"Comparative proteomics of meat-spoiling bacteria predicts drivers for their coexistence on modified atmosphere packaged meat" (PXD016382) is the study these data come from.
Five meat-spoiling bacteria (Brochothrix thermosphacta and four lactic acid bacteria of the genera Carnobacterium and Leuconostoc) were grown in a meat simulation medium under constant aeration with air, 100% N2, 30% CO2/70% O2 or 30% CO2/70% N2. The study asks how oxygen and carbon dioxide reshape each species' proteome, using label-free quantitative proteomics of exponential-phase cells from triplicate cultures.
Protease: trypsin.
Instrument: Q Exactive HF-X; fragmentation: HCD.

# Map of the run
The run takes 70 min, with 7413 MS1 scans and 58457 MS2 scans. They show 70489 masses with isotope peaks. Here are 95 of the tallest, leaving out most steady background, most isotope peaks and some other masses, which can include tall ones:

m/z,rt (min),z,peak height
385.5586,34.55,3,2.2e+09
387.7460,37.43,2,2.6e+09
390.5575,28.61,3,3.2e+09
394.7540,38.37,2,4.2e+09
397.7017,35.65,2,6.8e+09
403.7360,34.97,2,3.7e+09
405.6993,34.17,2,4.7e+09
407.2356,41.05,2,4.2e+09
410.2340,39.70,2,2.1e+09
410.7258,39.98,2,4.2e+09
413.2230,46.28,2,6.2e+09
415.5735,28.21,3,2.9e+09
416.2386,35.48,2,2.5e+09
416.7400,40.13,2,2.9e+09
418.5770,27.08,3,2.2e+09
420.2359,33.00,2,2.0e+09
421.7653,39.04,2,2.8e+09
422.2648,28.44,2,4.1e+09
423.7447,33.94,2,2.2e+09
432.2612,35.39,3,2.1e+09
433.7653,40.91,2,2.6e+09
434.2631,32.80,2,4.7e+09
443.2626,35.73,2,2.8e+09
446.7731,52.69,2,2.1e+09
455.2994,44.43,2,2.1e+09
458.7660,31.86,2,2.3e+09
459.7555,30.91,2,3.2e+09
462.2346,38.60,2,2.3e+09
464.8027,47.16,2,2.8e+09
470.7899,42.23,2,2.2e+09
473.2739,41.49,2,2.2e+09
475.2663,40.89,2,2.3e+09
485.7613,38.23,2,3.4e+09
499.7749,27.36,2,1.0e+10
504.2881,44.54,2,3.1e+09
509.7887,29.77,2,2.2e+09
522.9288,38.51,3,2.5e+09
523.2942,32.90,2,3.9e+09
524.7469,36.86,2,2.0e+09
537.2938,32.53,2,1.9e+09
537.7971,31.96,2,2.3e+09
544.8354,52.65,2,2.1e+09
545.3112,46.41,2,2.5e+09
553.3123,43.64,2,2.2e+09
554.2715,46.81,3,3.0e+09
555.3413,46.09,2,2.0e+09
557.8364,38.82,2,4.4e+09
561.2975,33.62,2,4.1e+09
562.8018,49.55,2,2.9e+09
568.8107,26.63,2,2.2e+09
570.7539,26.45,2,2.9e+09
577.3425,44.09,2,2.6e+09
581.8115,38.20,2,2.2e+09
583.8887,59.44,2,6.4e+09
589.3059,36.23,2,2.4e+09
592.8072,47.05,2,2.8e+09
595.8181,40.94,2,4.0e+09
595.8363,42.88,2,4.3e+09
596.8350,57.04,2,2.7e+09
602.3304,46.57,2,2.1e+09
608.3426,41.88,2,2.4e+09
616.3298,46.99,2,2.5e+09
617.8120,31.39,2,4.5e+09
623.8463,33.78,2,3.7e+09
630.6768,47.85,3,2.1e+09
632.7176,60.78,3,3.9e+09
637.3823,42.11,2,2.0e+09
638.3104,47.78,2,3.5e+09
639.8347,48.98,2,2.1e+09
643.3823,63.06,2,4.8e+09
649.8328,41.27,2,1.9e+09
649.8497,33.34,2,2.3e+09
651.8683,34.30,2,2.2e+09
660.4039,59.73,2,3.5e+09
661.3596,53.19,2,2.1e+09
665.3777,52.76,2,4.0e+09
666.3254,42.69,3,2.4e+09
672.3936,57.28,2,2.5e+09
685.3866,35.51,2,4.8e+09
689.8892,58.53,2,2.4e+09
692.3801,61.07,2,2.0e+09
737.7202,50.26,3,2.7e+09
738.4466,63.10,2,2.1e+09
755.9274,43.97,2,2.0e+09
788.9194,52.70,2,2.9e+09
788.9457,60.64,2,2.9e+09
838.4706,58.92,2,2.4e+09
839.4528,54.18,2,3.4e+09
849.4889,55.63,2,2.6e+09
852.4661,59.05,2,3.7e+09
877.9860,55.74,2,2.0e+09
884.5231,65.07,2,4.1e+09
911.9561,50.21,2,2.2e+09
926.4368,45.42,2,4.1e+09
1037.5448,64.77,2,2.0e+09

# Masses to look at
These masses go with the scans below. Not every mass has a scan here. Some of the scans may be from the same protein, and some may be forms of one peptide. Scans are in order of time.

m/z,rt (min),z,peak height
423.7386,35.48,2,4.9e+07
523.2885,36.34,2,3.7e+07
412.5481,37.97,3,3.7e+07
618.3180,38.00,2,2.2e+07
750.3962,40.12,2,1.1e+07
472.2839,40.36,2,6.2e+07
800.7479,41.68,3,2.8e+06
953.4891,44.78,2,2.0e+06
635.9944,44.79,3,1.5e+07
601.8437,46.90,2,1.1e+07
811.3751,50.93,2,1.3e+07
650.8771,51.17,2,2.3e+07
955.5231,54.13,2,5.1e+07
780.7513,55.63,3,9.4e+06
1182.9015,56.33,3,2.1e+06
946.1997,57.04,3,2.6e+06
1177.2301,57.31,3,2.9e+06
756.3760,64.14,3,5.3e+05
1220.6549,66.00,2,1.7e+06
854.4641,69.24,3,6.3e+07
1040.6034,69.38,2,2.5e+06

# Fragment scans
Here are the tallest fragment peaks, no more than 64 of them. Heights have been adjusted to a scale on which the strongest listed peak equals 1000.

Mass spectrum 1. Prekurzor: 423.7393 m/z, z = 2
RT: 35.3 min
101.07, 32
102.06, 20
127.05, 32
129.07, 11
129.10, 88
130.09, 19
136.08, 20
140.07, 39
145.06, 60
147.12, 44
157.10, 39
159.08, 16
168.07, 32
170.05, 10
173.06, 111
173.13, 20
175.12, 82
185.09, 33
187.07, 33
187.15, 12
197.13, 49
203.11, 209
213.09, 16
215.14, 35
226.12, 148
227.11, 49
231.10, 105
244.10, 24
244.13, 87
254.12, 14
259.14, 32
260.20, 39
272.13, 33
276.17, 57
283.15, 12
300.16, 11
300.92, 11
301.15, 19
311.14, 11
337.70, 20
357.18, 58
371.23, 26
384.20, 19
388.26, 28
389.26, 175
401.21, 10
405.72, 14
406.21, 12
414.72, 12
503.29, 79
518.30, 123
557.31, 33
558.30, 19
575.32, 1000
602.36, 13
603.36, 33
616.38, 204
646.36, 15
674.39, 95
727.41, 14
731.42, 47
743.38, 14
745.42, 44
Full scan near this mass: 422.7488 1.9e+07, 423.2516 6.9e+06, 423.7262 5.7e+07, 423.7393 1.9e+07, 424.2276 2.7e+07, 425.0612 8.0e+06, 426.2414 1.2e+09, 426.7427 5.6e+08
Fragment matches: y1 (147.12), y2 (260.20), y3 (388.26), y4 (503.29), y5 (616.38), y6 (745.42), b2 (231.10), y1-18 (129.10), y1-17 (130.09), y3-17 (371.23), y6-18 (727.41), b2-18 (213.09), a2 (203.11), int. LDQ (357.18), immonium Q (101.07), immonium E (102.06)
Candidate: TELDQLK
Certainty: secure
Next best: nothing close

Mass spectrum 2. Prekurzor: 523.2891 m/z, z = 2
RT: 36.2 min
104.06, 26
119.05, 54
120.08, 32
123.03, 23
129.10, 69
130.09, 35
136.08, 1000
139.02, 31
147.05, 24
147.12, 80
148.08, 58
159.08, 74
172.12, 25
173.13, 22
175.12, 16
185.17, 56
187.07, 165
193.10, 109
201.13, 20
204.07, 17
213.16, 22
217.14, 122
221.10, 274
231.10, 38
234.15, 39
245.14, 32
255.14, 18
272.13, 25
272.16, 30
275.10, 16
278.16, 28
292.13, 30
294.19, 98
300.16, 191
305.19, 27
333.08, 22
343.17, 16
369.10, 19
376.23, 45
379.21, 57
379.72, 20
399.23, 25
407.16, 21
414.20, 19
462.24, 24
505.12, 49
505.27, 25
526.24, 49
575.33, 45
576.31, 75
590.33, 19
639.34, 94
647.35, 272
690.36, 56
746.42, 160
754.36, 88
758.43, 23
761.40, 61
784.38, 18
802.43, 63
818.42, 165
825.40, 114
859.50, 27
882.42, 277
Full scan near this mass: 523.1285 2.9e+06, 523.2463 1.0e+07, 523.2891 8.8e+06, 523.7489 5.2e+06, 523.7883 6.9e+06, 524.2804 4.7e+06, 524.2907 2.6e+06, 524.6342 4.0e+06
Fragment matches: y1 (147.12), y2 (234.15), y3 (305.19), y4 (376.23), y5 (505.27), y6 (576.31), y7 (647.35), y8 (746.42), y9 (859.50), b2 (187.07), b3 (300.16), b4 (399.23), y1-18 (129.10), y1-17 (130.09), a2 (159.08), a3 (272.16), int. AAE (272.13), int. AAEA (343.17)
Candidate: DALVAAEAASK
Certainty: secure
Next best: nothing close
Probable second peptide in the scan: YGADLM[Oxidation]TMK [z=2] - b2 (221.10), y2 (278.16), b3 (292.13), y3 (379.21), b4 (407.16), y4 (526.24), y6 (754.36), y7 (825.40), y8 (882.42)

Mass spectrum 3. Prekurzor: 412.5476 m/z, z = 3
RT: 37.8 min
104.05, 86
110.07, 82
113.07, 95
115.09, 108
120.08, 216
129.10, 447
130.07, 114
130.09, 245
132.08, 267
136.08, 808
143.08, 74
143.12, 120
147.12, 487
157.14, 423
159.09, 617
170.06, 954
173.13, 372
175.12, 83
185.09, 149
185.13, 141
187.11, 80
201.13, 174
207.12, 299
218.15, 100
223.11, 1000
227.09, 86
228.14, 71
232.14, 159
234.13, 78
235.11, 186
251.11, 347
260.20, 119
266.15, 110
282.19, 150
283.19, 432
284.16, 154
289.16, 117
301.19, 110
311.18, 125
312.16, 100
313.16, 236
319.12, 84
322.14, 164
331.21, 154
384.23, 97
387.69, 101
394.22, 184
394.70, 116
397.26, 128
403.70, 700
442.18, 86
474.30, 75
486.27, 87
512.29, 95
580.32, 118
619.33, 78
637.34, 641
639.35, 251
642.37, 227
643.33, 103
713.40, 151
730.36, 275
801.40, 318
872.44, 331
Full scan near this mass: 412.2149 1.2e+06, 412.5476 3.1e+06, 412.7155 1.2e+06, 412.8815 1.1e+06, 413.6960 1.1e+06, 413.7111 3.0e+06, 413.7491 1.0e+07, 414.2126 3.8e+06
Fragment matches: y1 (147.12), y2 (260.20), y3 (397.26), y4 (512.29), y5 (643.33), y6 (730.36), y7 (801.40), y8 (872.44), b2 (201.13), y1-18 (129.10), y1-17 (130.09), y5-18^2+ (313.16), a2 (173.13), int. SYA (322.14), immonium M (104.05), immonium H (110.07), immonium Y (136.08)
Candidate: ISYAASMDHLK
Certainty: secure
Next best: nothing close

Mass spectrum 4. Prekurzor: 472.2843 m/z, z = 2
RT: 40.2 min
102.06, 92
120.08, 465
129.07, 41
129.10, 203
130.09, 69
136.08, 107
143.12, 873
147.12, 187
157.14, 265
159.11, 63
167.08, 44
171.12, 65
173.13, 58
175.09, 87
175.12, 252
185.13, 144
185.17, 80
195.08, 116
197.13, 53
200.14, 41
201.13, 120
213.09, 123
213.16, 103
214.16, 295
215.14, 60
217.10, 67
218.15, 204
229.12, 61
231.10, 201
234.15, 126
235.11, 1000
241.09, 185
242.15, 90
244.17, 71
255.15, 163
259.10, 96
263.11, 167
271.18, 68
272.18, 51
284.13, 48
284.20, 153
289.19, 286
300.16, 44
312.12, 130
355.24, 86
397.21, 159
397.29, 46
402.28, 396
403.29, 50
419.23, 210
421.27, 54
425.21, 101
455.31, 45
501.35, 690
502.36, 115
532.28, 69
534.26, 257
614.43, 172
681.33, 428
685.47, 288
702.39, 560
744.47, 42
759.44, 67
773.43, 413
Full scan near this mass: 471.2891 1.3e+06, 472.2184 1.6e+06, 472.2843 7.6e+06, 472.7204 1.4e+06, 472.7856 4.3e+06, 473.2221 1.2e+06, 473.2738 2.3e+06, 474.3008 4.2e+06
Fragment matches: y1 (147.12), y2 (218.15), y3 (289.19), y4 (402.28), y5 (501.35), y6 (614.43), y7 (685.47), b2 (259.10), y1-18 (129.10), y1-17 (130.09), y2-18 (200.14), y2-17 (201.13), y3-18 (271.18), b2-18 (241.09), b3-18 (312.12), b4-18 (425.21), a1 (102.06), a2 (231.10), int. AIV (284.20), int. VLAA (355.24), int. AIVL (397.29)
Candidate: EEAIVLAAK
Certainty: secure
Next best: nothing close

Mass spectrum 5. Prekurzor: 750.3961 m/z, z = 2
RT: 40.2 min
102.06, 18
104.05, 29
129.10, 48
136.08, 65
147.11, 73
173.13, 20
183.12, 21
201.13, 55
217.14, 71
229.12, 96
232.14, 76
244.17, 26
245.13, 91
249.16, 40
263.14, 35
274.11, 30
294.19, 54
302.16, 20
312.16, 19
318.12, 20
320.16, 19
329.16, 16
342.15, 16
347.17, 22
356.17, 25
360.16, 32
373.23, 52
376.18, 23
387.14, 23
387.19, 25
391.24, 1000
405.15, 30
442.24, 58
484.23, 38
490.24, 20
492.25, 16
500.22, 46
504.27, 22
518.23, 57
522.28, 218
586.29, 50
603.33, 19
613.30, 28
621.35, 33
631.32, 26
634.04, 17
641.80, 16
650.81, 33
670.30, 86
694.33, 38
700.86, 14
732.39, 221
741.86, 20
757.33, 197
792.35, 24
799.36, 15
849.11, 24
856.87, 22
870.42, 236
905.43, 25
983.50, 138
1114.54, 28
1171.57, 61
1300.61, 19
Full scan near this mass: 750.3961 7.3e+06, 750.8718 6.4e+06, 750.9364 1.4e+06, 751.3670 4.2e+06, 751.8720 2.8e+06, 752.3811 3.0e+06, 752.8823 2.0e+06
Fragment matches: no assignments
Candidate: unidentified

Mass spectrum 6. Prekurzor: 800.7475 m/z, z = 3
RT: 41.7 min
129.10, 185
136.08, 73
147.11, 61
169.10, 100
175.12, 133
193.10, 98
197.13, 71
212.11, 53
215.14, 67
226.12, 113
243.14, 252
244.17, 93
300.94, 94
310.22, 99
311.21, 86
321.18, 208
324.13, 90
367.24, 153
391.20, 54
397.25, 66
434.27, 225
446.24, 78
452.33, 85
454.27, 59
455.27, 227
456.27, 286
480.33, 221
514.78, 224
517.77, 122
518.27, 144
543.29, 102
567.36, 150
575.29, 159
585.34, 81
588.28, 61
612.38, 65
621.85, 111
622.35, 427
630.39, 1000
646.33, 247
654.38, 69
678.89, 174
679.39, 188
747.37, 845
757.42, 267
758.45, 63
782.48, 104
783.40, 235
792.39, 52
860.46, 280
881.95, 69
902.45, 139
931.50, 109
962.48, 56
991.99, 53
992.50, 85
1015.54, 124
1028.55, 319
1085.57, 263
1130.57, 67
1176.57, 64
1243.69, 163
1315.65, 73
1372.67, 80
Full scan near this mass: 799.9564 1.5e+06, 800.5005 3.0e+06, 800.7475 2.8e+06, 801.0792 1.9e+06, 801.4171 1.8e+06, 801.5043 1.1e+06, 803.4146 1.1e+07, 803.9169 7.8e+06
Fragment matches: y1 (175.12), y4 (446.24), y5 (575.29), y6 (646.33), y7 (747.37), y8 (860.46), y9 (931.50), y10 (1028.55), y10^2+ (514.78), y11 (1085.57), y11^2+ (543.29), b8 (902.45), b9 (1015.54), b10 (1130.57), b12 (1315.65), b13 (1372.67), b4-17 (397.25), int. GPA (226.12), int. PAITA (454.27)
Candidate: LKATEETEIN[Deamidated]GQGPAITAEEAAR
Certainty: secure
Next best: nothing close

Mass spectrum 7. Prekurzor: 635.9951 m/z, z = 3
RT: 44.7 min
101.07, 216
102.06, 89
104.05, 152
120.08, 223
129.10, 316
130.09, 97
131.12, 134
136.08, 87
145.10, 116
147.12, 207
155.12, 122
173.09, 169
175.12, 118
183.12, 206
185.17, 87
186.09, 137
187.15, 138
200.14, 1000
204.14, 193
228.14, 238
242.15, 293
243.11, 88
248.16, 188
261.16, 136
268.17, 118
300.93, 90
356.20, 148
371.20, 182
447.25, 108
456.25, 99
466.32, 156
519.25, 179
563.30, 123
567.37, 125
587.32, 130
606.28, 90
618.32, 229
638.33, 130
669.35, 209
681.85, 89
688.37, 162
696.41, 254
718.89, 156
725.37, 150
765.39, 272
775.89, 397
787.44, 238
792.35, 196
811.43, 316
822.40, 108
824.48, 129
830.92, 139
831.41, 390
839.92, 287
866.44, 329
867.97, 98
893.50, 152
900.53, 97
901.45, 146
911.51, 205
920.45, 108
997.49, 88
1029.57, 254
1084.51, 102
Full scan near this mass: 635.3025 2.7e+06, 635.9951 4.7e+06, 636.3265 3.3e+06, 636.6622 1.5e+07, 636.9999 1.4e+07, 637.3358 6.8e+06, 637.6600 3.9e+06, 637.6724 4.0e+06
Fragment matches: y1 (147.12), y2 (248.16), y5 (606.28), y7 (792.35), y8 (920.45), y12^2+ (681.85), y13^2+ (725.37), y14^2+ (775.89), y15^2+ (839.92), b2 (228.14), b3 (356.20), b14^2+ (765.39), y1-18 (129.10), y1-17 (130.09), y15-18^2+ (830.92), y15-17^2+ (831.41), a2 (200.14), immonium Q (101.07), immonium E (102.06)
Candidate: NLQTSLESLKADNDETK
Certainty: secure
Next best: nothing close
Probable second peptide in the scan: RPVITEQSMTFVEENK [z=3] - y2 (261.16), b4 (466.32), y4 (519.25), b5 (567.37), y5 (618.32), b6 (696.41), b7 (824.48), y7 (866.44), b8 (911.51), y8 (997.49), y9 (1084.51)

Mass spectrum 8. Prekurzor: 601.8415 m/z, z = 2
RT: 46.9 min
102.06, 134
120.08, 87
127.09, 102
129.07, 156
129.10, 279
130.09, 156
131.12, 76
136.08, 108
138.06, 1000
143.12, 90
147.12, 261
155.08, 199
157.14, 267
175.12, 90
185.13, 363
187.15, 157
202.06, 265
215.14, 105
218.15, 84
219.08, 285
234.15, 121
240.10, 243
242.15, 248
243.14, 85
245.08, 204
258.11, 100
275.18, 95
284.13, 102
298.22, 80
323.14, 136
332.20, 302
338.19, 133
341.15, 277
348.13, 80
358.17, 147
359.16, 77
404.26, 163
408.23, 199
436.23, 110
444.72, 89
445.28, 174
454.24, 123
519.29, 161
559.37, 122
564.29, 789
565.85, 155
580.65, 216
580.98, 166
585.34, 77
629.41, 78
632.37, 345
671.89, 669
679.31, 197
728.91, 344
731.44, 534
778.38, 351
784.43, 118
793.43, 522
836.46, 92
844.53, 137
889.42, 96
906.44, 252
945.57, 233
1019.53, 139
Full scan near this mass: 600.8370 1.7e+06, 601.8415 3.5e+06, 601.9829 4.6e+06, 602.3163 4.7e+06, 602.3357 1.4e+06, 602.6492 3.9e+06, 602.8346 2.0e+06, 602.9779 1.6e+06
Fragment matches: y1 (147.12), y2 (234.15), y4 (404.26), y5 (519.29), y6 (632.37), y7 (731.44), y8 (844.53), y9 (945.57), b2 (258.11), b3 (359.16), y1-18 (129.10), y1-17 (130.09), b2-18 (240.10), b3-18 (341.15), b4-18 (454.24), a1 (102.06)
Candidate: EQTIVLN[Deamidated]GLSK
Certainty: secure
Next best: nothing close

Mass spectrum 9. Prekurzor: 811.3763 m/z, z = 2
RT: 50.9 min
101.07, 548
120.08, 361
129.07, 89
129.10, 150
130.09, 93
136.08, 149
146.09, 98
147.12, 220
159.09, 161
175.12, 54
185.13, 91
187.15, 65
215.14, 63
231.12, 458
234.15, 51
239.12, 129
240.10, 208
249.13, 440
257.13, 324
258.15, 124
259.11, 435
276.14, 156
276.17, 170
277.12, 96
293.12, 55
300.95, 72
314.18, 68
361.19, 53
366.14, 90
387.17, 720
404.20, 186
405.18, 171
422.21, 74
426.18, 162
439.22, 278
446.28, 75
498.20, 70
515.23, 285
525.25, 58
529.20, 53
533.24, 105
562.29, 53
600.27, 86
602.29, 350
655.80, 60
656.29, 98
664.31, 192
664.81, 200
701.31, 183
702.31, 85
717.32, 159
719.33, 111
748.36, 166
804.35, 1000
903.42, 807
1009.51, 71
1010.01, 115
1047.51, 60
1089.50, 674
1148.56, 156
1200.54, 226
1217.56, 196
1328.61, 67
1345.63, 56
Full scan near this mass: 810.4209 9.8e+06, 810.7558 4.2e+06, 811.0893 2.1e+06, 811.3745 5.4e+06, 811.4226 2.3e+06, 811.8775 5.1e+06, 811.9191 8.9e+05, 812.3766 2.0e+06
Fragment matches: y1 (147.12), y3 (439.22), y4 (602.29), y5 (717.32), y6 (804.35), y7 (903.42), y8 (1089.50), y9 (1217.56), y10 (1345.63), b2 (277.12), b3 (405.18), b4 (533.24), b5 (719.33), y1-18 (129.10), y1-17 (130.09), y2-18 (258.15), y9-17 (1200.54), y9-18^2+ (600.27), y10-17 (1328.61), y10-18^2+ (664.31), b2-18 (259.11), b3-18 (387.17), b4-18 (515.23), b5-18 (701.31), a2 (249.13), int. QQ (257.13), int. FQ (276.14), int. YE (293.12), int. SDY (366.14), int. FQQ (404.20), int. SDYY (529.20), immonium Q (101.07), immonium F (120.08), immonium Y (136.08), immonium W (159.09), y10-18^2+ M+1 (664.81)
Candidate: EFQQWVSDYYEK
Certainty: secure
Next best: nothing close

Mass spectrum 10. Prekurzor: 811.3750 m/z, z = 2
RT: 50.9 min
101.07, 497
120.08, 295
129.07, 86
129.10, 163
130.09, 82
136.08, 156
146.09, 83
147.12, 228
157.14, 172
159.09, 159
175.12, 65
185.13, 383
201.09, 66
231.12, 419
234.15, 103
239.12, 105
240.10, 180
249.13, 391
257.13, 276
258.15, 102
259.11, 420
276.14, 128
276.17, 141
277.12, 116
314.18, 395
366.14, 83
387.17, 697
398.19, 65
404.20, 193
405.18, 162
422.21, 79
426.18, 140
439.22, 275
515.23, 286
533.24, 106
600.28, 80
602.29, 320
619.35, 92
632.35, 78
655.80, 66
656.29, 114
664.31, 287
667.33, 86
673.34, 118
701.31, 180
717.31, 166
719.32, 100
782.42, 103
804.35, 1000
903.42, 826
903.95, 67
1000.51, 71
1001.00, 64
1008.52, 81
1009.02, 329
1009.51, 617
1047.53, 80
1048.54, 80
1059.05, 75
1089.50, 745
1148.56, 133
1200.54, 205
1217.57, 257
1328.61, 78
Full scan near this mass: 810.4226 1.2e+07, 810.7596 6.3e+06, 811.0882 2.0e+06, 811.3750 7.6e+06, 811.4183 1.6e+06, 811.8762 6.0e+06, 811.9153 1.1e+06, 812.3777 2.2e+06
The same precursor as scan 9 and at about the same time. Recurring here: scan 9's y1, y3, y4, y5, y6, y7, y8 and y9.
Fragment matches: y1 (147.12), y3 (439.22), y4 (602.29), y5 (717.31), y6 (804.35), y7 (903.42), y8 (1089.50), y9 (1217.57), b2 (277.12), b3 (405.18), b4 (533.24), b5 (719.32), y1-18 (129.10), y1-17 (130.09), y2-18 (258.15), y9-17 (1200.54), y9-18^2+ (600.28), y10-17 (1328.61), y10-18^2+ (664.31), b2-18 (259.11), b3-18 (387.17), b4-18 (515.23), b5-18 (701.31), a2 (249.13), int. QQ (257.13), int. FQ (276.14), int. SDY (366.14), int. FQQ (404.20), immonium Q (101.07), immonium F (120.08), immonium Y (136.08), immonium W (159.09)
Candidate: EFQQWVSDYYEK
Certainty: secure
Next best: nothing close

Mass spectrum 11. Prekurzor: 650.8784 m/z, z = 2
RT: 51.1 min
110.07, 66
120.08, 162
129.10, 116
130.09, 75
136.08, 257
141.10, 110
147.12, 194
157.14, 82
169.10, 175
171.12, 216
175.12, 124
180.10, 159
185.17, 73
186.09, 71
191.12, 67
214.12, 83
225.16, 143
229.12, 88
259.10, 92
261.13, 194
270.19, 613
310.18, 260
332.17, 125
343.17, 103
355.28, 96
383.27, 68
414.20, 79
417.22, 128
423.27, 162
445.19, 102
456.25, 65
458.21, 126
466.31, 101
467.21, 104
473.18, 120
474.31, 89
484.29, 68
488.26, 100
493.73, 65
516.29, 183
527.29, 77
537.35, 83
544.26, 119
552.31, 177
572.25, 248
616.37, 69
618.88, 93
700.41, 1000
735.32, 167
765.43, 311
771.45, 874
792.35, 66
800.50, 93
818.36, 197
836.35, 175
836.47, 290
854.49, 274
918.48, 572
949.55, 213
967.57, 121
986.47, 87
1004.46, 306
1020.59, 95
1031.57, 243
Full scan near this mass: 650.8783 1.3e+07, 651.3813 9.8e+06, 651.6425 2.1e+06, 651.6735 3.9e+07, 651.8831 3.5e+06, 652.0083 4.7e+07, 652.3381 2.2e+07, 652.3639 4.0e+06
Fragment matches: y1 (175.12), y4 (474.31), y6 (700.41), y7 (771.45), y8 (918.48), y9 (1031.57), y9^2+ (516.29), b2 (171.12), b3 (270.19), b4 (383.27), y8-64 (854.49), y9-64 (967.57), y9-64^2+ (484.29), b5-64 (466.31), b6-64 (537.35), a4 (355.28), prec-64^2+ (618.88), int. LM[Oxidation]A (332.17), int. GVLM[Oxidation] (417.22)
Candidate: IGVLM[Oxidation]APESIVR
Certainty: secure
Next best: nothing close

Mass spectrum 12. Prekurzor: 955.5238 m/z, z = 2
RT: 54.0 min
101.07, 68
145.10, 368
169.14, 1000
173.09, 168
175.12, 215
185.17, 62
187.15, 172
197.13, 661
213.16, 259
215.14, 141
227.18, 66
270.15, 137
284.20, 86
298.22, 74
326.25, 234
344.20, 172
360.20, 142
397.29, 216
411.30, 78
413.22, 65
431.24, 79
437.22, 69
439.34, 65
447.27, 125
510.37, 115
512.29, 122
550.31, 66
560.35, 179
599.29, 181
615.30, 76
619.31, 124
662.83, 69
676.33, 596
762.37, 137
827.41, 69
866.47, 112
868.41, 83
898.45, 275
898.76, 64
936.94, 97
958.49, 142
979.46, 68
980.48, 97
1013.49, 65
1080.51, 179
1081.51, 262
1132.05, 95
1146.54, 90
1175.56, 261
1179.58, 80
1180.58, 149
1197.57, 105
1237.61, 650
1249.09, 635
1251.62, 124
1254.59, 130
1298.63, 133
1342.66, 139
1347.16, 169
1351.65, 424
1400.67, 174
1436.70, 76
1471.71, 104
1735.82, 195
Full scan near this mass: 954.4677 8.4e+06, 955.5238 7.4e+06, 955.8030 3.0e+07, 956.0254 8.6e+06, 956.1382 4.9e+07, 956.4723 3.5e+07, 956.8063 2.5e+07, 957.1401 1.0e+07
Fragment matches: y8 (866.47), y11 (1237.61), y11^2+ (619.31), y12 (1400.67), y13 (1471.71), b2 (213.16), b3 (326.25), b4 (439.34), b5 (510.37), a2 (185.17)
Candidate: VLILAYPC[Carbamidomethyl]NPTGVTYTK
Certainty: probable
Next best: nothing close
Probable second peptide in the scan: TLEEGQAVTFEVEDGQR [z=2] - y1 (175.12), b2 (215.14), y3 (360.20), y8 (979.46), y9 (1080.51), y10 (1179.58)

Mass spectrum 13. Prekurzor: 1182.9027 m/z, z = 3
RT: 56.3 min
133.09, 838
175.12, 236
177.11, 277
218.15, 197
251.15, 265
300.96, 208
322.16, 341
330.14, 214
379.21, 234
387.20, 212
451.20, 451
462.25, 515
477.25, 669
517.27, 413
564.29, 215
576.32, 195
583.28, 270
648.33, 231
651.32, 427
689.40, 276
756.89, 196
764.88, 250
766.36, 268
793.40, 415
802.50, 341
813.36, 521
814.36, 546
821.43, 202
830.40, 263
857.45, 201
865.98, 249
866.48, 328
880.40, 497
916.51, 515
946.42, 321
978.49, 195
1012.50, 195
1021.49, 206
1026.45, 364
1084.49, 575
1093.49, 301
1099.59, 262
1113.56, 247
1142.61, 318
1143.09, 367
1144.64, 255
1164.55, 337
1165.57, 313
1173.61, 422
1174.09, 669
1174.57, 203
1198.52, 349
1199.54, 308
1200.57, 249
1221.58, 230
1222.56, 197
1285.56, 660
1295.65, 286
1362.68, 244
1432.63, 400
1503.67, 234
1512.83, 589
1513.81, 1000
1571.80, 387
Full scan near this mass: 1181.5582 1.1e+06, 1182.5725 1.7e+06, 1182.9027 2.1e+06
Fragment matches: y1 (175.12), y2 (322.16), y3 (451.20), y4 (564.29), y5 (651.32), y6 (766.36), y7 (880.40), y9 (1084.49), y10 (1198.52), y11 (1285.56), y12 (1432.63), y13 (1503.67), b2 (251.15), b3 (379.21), b9 (1012.50), b10 (1113.56), b11 (1200.57), b14^2+ (764.88), b15^2+ (821.43), b22^2+ (1174.09), y3-64 (387.20), y21-17^2+ (1164.55), b12-18 (1295.65), b12-18^2+ (648.33), b22-17^2+ (1165.57), int. AEE (330.14)
Candidate: IHQVTTTC[Carbamidomethyl]ATSISQIAAEEAFSNGFNDSLEM[Oxidation]R at M+2
Certainty: secure
Next best: nothing close

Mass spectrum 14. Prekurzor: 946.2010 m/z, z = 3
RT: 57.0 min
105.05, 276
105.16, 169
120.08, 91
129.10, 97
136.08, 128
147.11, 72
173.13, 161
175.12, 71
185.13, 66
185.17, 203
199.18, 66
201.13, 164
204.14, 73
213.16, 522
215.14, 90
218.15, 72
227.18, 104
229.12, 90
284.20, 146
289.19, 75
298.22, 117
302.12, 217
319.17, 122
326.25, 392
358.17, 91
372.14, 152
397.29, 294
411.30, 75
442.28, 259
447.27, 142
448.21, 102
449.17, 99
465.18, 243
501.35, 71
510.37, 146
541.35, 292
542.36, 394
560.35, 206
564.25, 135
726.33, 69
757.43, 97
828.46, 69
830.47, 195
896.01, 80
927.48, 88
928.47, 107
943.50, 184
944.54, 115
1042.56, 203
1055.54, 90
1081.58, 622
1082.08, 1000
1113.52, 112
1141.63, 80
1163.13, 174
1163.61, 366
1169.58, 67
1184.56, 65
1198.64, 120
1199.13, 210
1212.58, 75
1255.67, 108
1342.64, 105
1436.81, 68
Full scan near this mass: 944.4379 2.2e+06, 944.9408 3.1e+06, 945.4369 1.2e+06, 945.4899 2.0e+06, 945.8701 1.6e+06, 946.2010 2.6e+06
Fragment matches: y1 (147.11), y2 (218.15), y3 (289.19), y5 (501.35), y13 (1436.81), y17^2+ (896.01), y20^2+ (1081.58), b2 (213.16), b3 (326.25), b5 (510.37), y1-18 (129.10), y2-17 (201.13), a2 (185.17), int. AIV (284.20), int. ILA (298.22), int. PC[Carbamidomethyl]N (372.14), int. AIVL (397.29), int. LILA (411.30), immonium Y (136.08), y20^2+ M+1 (1082.08)
Candidate: VLILAYPC[Carbamidomethyl]NPTGVTYTKEEAIVLAAK at M+2
Certainty: uncertain
Next best: VLILAYPC[Carbamidomethyl]N[Deamidated]PTGVTYTKEEAIVLAAK at M+1 - outside chance
Either deamidation, or the instrument picked a heavier isotope.

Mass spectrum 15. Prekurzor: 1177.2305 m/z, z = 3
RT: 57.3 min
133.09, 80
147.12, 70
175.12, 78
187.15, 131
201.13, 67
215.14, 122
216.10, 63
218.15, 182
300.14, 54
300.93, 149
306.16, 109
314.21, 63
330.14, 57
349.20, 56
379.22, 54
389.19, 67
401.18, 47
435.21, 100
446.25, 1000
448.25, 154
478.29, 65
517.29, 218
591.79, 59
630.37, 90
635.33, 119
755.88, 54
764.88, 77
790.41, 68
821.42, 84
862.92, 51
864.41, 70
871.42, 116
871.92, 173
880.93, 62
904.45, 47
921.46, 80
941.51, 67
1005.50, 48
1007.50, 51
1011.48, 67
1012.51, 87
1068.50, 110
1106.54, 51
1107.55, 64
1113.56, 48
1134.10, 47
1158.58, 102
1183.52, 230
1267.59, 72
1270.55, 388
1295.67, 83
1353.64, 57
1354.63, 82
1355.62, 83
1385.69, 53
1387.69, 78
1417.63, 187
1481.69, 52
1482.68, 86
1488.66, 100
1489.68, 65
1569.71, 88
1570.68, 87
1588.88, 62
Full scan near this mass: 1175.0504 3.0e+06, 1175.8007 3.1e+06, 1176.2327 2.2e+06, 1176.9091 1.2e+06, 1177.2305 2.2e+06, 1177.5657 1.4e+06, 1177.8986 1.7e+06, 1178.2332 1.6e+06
Fragment matches: y1 (175.12), y2 (306.16), y3 (435.21), y5 (635.33), y7 (864.41), y8 (1011.48), y9 (1068.50), y10 (1183.52), y11 (1270.55), y12 (1417.63), y13 (1488.66), b3 (379.22), b4 (478.29), b9 (1012.51), b10 (1113.56), b11-18^2+ (591.79), b12-18 (1295.67), b14-18^2+ (755.88), b28-18^2+ (1482.68), int. AEE (330.14), int. AAEE (401.18)
Candidate: IHQVTTTC[Carbamidomethyl]ATSISQIAAEEAFSN[Deamidated]GFNDSLEMR
Certainty: probable
Next best: nothing close

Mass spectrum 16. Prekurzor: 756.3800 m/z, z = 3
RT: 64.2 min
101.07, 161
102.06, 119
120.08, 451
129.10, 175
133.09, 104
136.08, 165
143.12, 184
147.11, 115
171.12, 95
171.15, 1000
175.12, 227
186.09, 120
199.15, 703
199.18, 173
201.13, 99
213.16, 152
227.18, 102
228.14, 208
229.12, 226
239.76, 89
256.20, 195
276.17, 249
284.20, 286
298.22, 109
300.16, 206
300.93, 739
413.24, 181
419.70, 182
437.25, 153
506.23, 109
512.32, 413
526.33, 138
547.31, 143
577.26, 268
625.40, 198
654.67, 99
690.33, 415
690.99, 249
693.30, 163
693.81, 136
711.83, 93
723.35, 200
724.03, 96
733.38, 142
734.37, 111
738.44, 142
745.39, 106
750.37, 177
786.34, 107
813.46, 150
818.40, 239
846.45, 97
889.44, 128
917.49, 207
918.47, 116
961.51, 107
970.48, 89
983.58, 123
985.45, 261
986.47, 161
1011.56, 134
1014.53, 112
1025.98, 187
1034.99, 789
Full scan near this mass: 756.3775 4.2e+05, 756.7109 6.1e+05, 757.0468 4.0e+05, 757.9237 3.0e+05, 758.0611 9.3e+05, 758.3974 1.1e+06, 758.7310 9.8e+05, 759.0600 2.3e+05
Fragment matches: y1 (175.12), y2 (276.17), y4 (506.23), y5 (577.26), y6 (690.33), y7 (818.40), y8 (917.49), b8 (889.44), a1 (101.07), prec-18^3+ (750.37), immonium E (102.06), immonium F (120.08)
Candidate: QTLNDFGIANEFVQIADDTR
Certainty: probable
Next best: nothing close

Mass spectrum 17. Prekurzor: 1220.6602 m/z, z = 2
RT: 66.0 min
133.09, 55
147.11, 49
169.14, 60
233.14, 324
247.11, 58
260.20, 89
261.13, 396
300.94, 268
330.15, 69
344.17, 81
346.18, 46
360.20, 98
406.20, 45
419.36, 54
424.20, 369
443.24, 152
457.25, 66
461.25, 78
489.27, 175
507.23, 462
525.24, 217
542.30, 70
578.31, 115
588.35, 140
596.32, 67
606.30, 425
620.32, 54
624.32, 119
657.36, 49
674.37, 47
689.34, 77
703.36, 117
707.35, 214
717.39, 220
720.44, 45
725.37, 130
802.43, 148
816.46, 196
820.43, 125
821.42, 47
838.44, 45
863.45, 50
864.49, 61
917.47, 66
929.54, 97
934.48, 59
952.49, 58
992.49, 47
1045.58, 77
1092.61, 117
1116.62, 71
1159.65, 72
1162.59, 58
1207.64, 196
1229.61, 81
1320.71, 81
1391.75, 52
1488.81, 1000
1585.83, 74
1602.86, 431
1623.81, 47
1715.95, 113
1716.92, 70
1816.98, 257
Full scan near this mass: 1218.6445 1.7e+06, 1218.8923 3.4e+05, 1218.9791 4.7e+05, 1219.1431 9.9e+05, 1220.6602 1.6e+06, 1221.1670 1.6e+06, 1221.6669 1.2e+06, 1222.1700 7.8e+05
Fragment matches: y1 (147.11), y2 (260.20), y4 (489.27), y5 (588.35), y6 (717.39), y7 (816.46), y8 (929.54), y9 (1092.61), y10 (1207.64), y11 (1320.71), y12 (1391.75), y13 (1488.81), y14 (1602.86), y15 (1715.95), y16 (1816.98), b2 (261.13), b3 (424.20), b4 (525.24), b5 (624.32), b6 (725.37), b7 (838.44), b8 (952.49), y14-17 (1585.83), b3-64 (360.20), b4-64 (461.25), b4-18 (507.23), b5-18 (606.30), b6-18 (707.35), b7-18 (820.43), b8-18 (934.48), a2 (233.14), a5 (596.32)
Candidate: M[Oxidation]IYTVTLNPAIDYIVEVNDLK
Certainty: secure
Next best: nothing close

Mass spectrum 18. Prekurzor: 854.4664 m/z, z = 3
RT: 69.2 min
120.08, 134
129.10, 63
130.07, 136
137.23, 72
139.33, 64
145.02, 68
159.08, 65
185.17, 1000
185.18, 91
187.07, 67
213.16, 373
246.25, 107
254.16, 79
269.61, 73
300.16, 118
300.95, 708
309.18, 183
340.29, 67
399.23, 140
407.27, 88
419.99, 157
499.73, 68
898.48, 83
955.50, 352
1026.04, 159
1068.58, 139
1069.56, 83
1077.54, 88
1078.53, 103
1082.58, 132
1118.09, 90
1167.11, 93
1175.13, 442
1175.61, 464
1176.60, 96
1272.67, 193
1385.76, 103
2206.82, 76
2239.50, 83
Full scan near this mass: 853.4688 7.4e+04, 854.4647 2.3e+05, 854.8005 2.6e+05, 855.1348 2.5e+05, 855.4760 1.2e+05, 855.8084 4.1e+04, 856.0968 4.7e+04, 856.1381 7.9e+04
Fragment matches: y3 (407.27), y8 (898.48), y9 (955.50), y10 (1068.58), y12 (1272.67), y13 (1385.76), y19^2+ (1026.04), y20^2+ (1082.58), y21^2+ (1118.09), y22^2+ (1175.13), b2 (213.16), b11 (1176.60), y1-18 (129.10), b21-17^2+ (1069.56), a2 (185.17), int. TG (159.08), int. GE (187.07), int. ALN[Deamidated] (300.16), int. ALN[Deamidated]V (399.23), immonium F (120.08)
Candidate: VLNALN[Deamidated]VENHALGFLGGFTGEFIK
Certainty: uncertain
Next best: VLNALNVEN[Deamidated]HALGFLGGFTGEFIK - outside chance; VLN[Deamidated]ALNVENHALGFLGGFTGEFIK - outside chance
Same sequence; the site is what is uncertain.

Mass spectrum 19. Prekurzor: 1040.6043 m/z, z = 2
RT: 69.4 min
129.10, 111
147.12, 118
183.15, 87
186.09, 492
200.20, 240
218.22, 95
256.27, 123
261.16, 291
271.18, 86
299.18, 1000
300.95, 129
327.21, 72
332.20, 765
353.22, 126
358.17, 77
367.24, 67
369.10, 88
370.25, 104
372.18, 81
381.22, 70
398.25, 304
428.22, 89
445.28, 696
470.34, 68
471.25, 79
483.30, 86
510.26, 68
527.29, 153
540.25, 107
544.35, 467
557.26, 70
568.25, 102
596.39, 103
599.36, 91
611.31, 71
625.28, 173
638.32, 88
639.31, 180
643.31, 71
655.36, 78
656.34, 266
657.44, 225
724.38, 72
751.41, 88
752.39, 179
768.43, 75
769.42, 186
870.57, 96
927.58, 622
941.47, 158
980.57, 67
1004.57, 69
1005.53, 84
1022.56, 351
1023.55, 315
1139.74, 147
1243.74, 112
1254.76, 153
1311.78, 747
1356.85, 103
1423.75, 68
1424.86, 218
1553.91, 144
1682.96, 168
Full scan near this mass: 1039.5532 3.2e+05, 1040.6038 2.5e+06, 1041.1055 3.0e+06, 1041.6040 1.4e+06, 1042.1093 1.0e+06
Fragment matches: y1 (147.12), y2 (261.16), y3 (332.20), y4 (445.28), y5 (544.35), y6 (657.44), y9 (927.58), y12 (1254.76), y13 (1311.78), y14 (1424.86), y15 (1553.91), y16 (1682.96), b2 (186.09), b3 (299.18), b4 (398.25), b5 (527.29), b6 (656.34), b7 (769.42), b9 (941.47), y1-18 (129.10), b4-17 (381.22), b5-17 (510.26), b6-18 (638.32), b6-17 (639.31), b7-18 (751.41), b7-17 (752.39), a3 (271.18), a4 (370.25), int. NLV (327.21), int. VEE (358.17), int. EEL (372.18), int. LVEE (471.25)
Candidate: ANLVEELGDVLGNVIVIANK
Certainty: secure
Next best: nothing close

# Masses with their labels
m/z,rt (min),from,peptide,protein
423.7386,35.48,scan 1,TELDQLK,Uncharacterized protein (A0A1D2LPM0)
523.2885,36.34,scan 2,DALVAAEAASK,Uncharacterized protein (A0A1D2LPM0)
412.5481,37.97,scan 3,ISYAASMDHLK,dapX
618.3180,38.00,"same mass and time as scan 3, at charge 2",ISYAASMDHLK,dapX
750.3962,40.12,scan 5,no label,-
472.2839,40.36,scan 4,EEAIVLAAK,dapX
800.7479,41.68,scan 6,LKATEETEIN[Deamidated]GQGPAITAEEAAR,pfkB
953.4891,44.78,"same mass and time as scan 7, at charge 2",NLQTSLESLKADNDETK,Uncharacterized protein (A0A1D2LPM0)
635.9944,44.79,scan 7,NLQTSLESLKADNDETK,Uncharacterized protein (A0A1D2LPM0)
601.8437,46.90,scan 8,EQTIVLN[Deamidated]GLSK,dapX
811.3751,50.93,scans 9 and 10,EFQQWVSDYYEK,yvdC
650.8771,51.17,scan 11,IGVLM[Oxidation]APESIVR,dapX
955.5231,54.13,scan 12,VLILAYPC[Carbamidomethyl]NPTGVTYTK,dapX
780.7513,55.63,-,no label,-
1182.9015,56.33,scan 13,IHQVTTTC[Carbamidomethyl]ATSISQIAAEEAFSNGFNDSLEM[Oxidation]R at M+2,dapX
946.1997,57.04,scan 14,VLILAYPC[Carbamidomethyl]NPTGVTYTKEEAIVLAAK at M+2 (uncertain),dapX
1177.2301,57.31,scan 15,IHQVTTTC[Carbamidomethyl]ATSISQIAAEEAFSN[Deamidated]GFNDSLEMR,dapX
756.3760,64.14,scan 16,QTLNDFGIANEFVQIADDTR,pfkB
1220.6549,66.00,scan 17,M[Oxidation]IYTVTLNPAIDYIVEVNDLK,pfkB
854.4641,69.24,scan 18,VLNALN[Deamidated]VENHALGFLGGFTGEFIK (site uncertain),pfkB
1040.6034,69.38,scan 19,ANLVEELGDVLGNVIVIANK,yvdC

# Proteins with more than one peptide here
- Scans 1, 2 and 7: 3 peptides of Uncharacterized protein (BTBSAS_90058, A0A1D2LPM0). These scans cover residues 66-76, 80-86 and 179-195 of its 220 residues.
- Scans 3, 4, 8, 11, 12, 13, 14 and 15: 7 peptides of Aminotransferase (dapX, A0A2X0QQA9). These scans cover residues 164-189, 221-231, 240-251, 256-287 and 360-370 of its 384 residues.
- Scans 6, 16, 17 and 18: 4 peptides of Tagatose-6-phosphate kinase (pfkB, A0A1D2KNP4). These scans cover residues 1-21, 45-88 and 93-115 of its 307 residues.
- Scans 9, 10 and 19: 2 peptides of Putative pyrophosphohydrolase (yvdC, A0A1D2KGV2). These scans cover residues 5-16 and 64-83 of its 107 residues.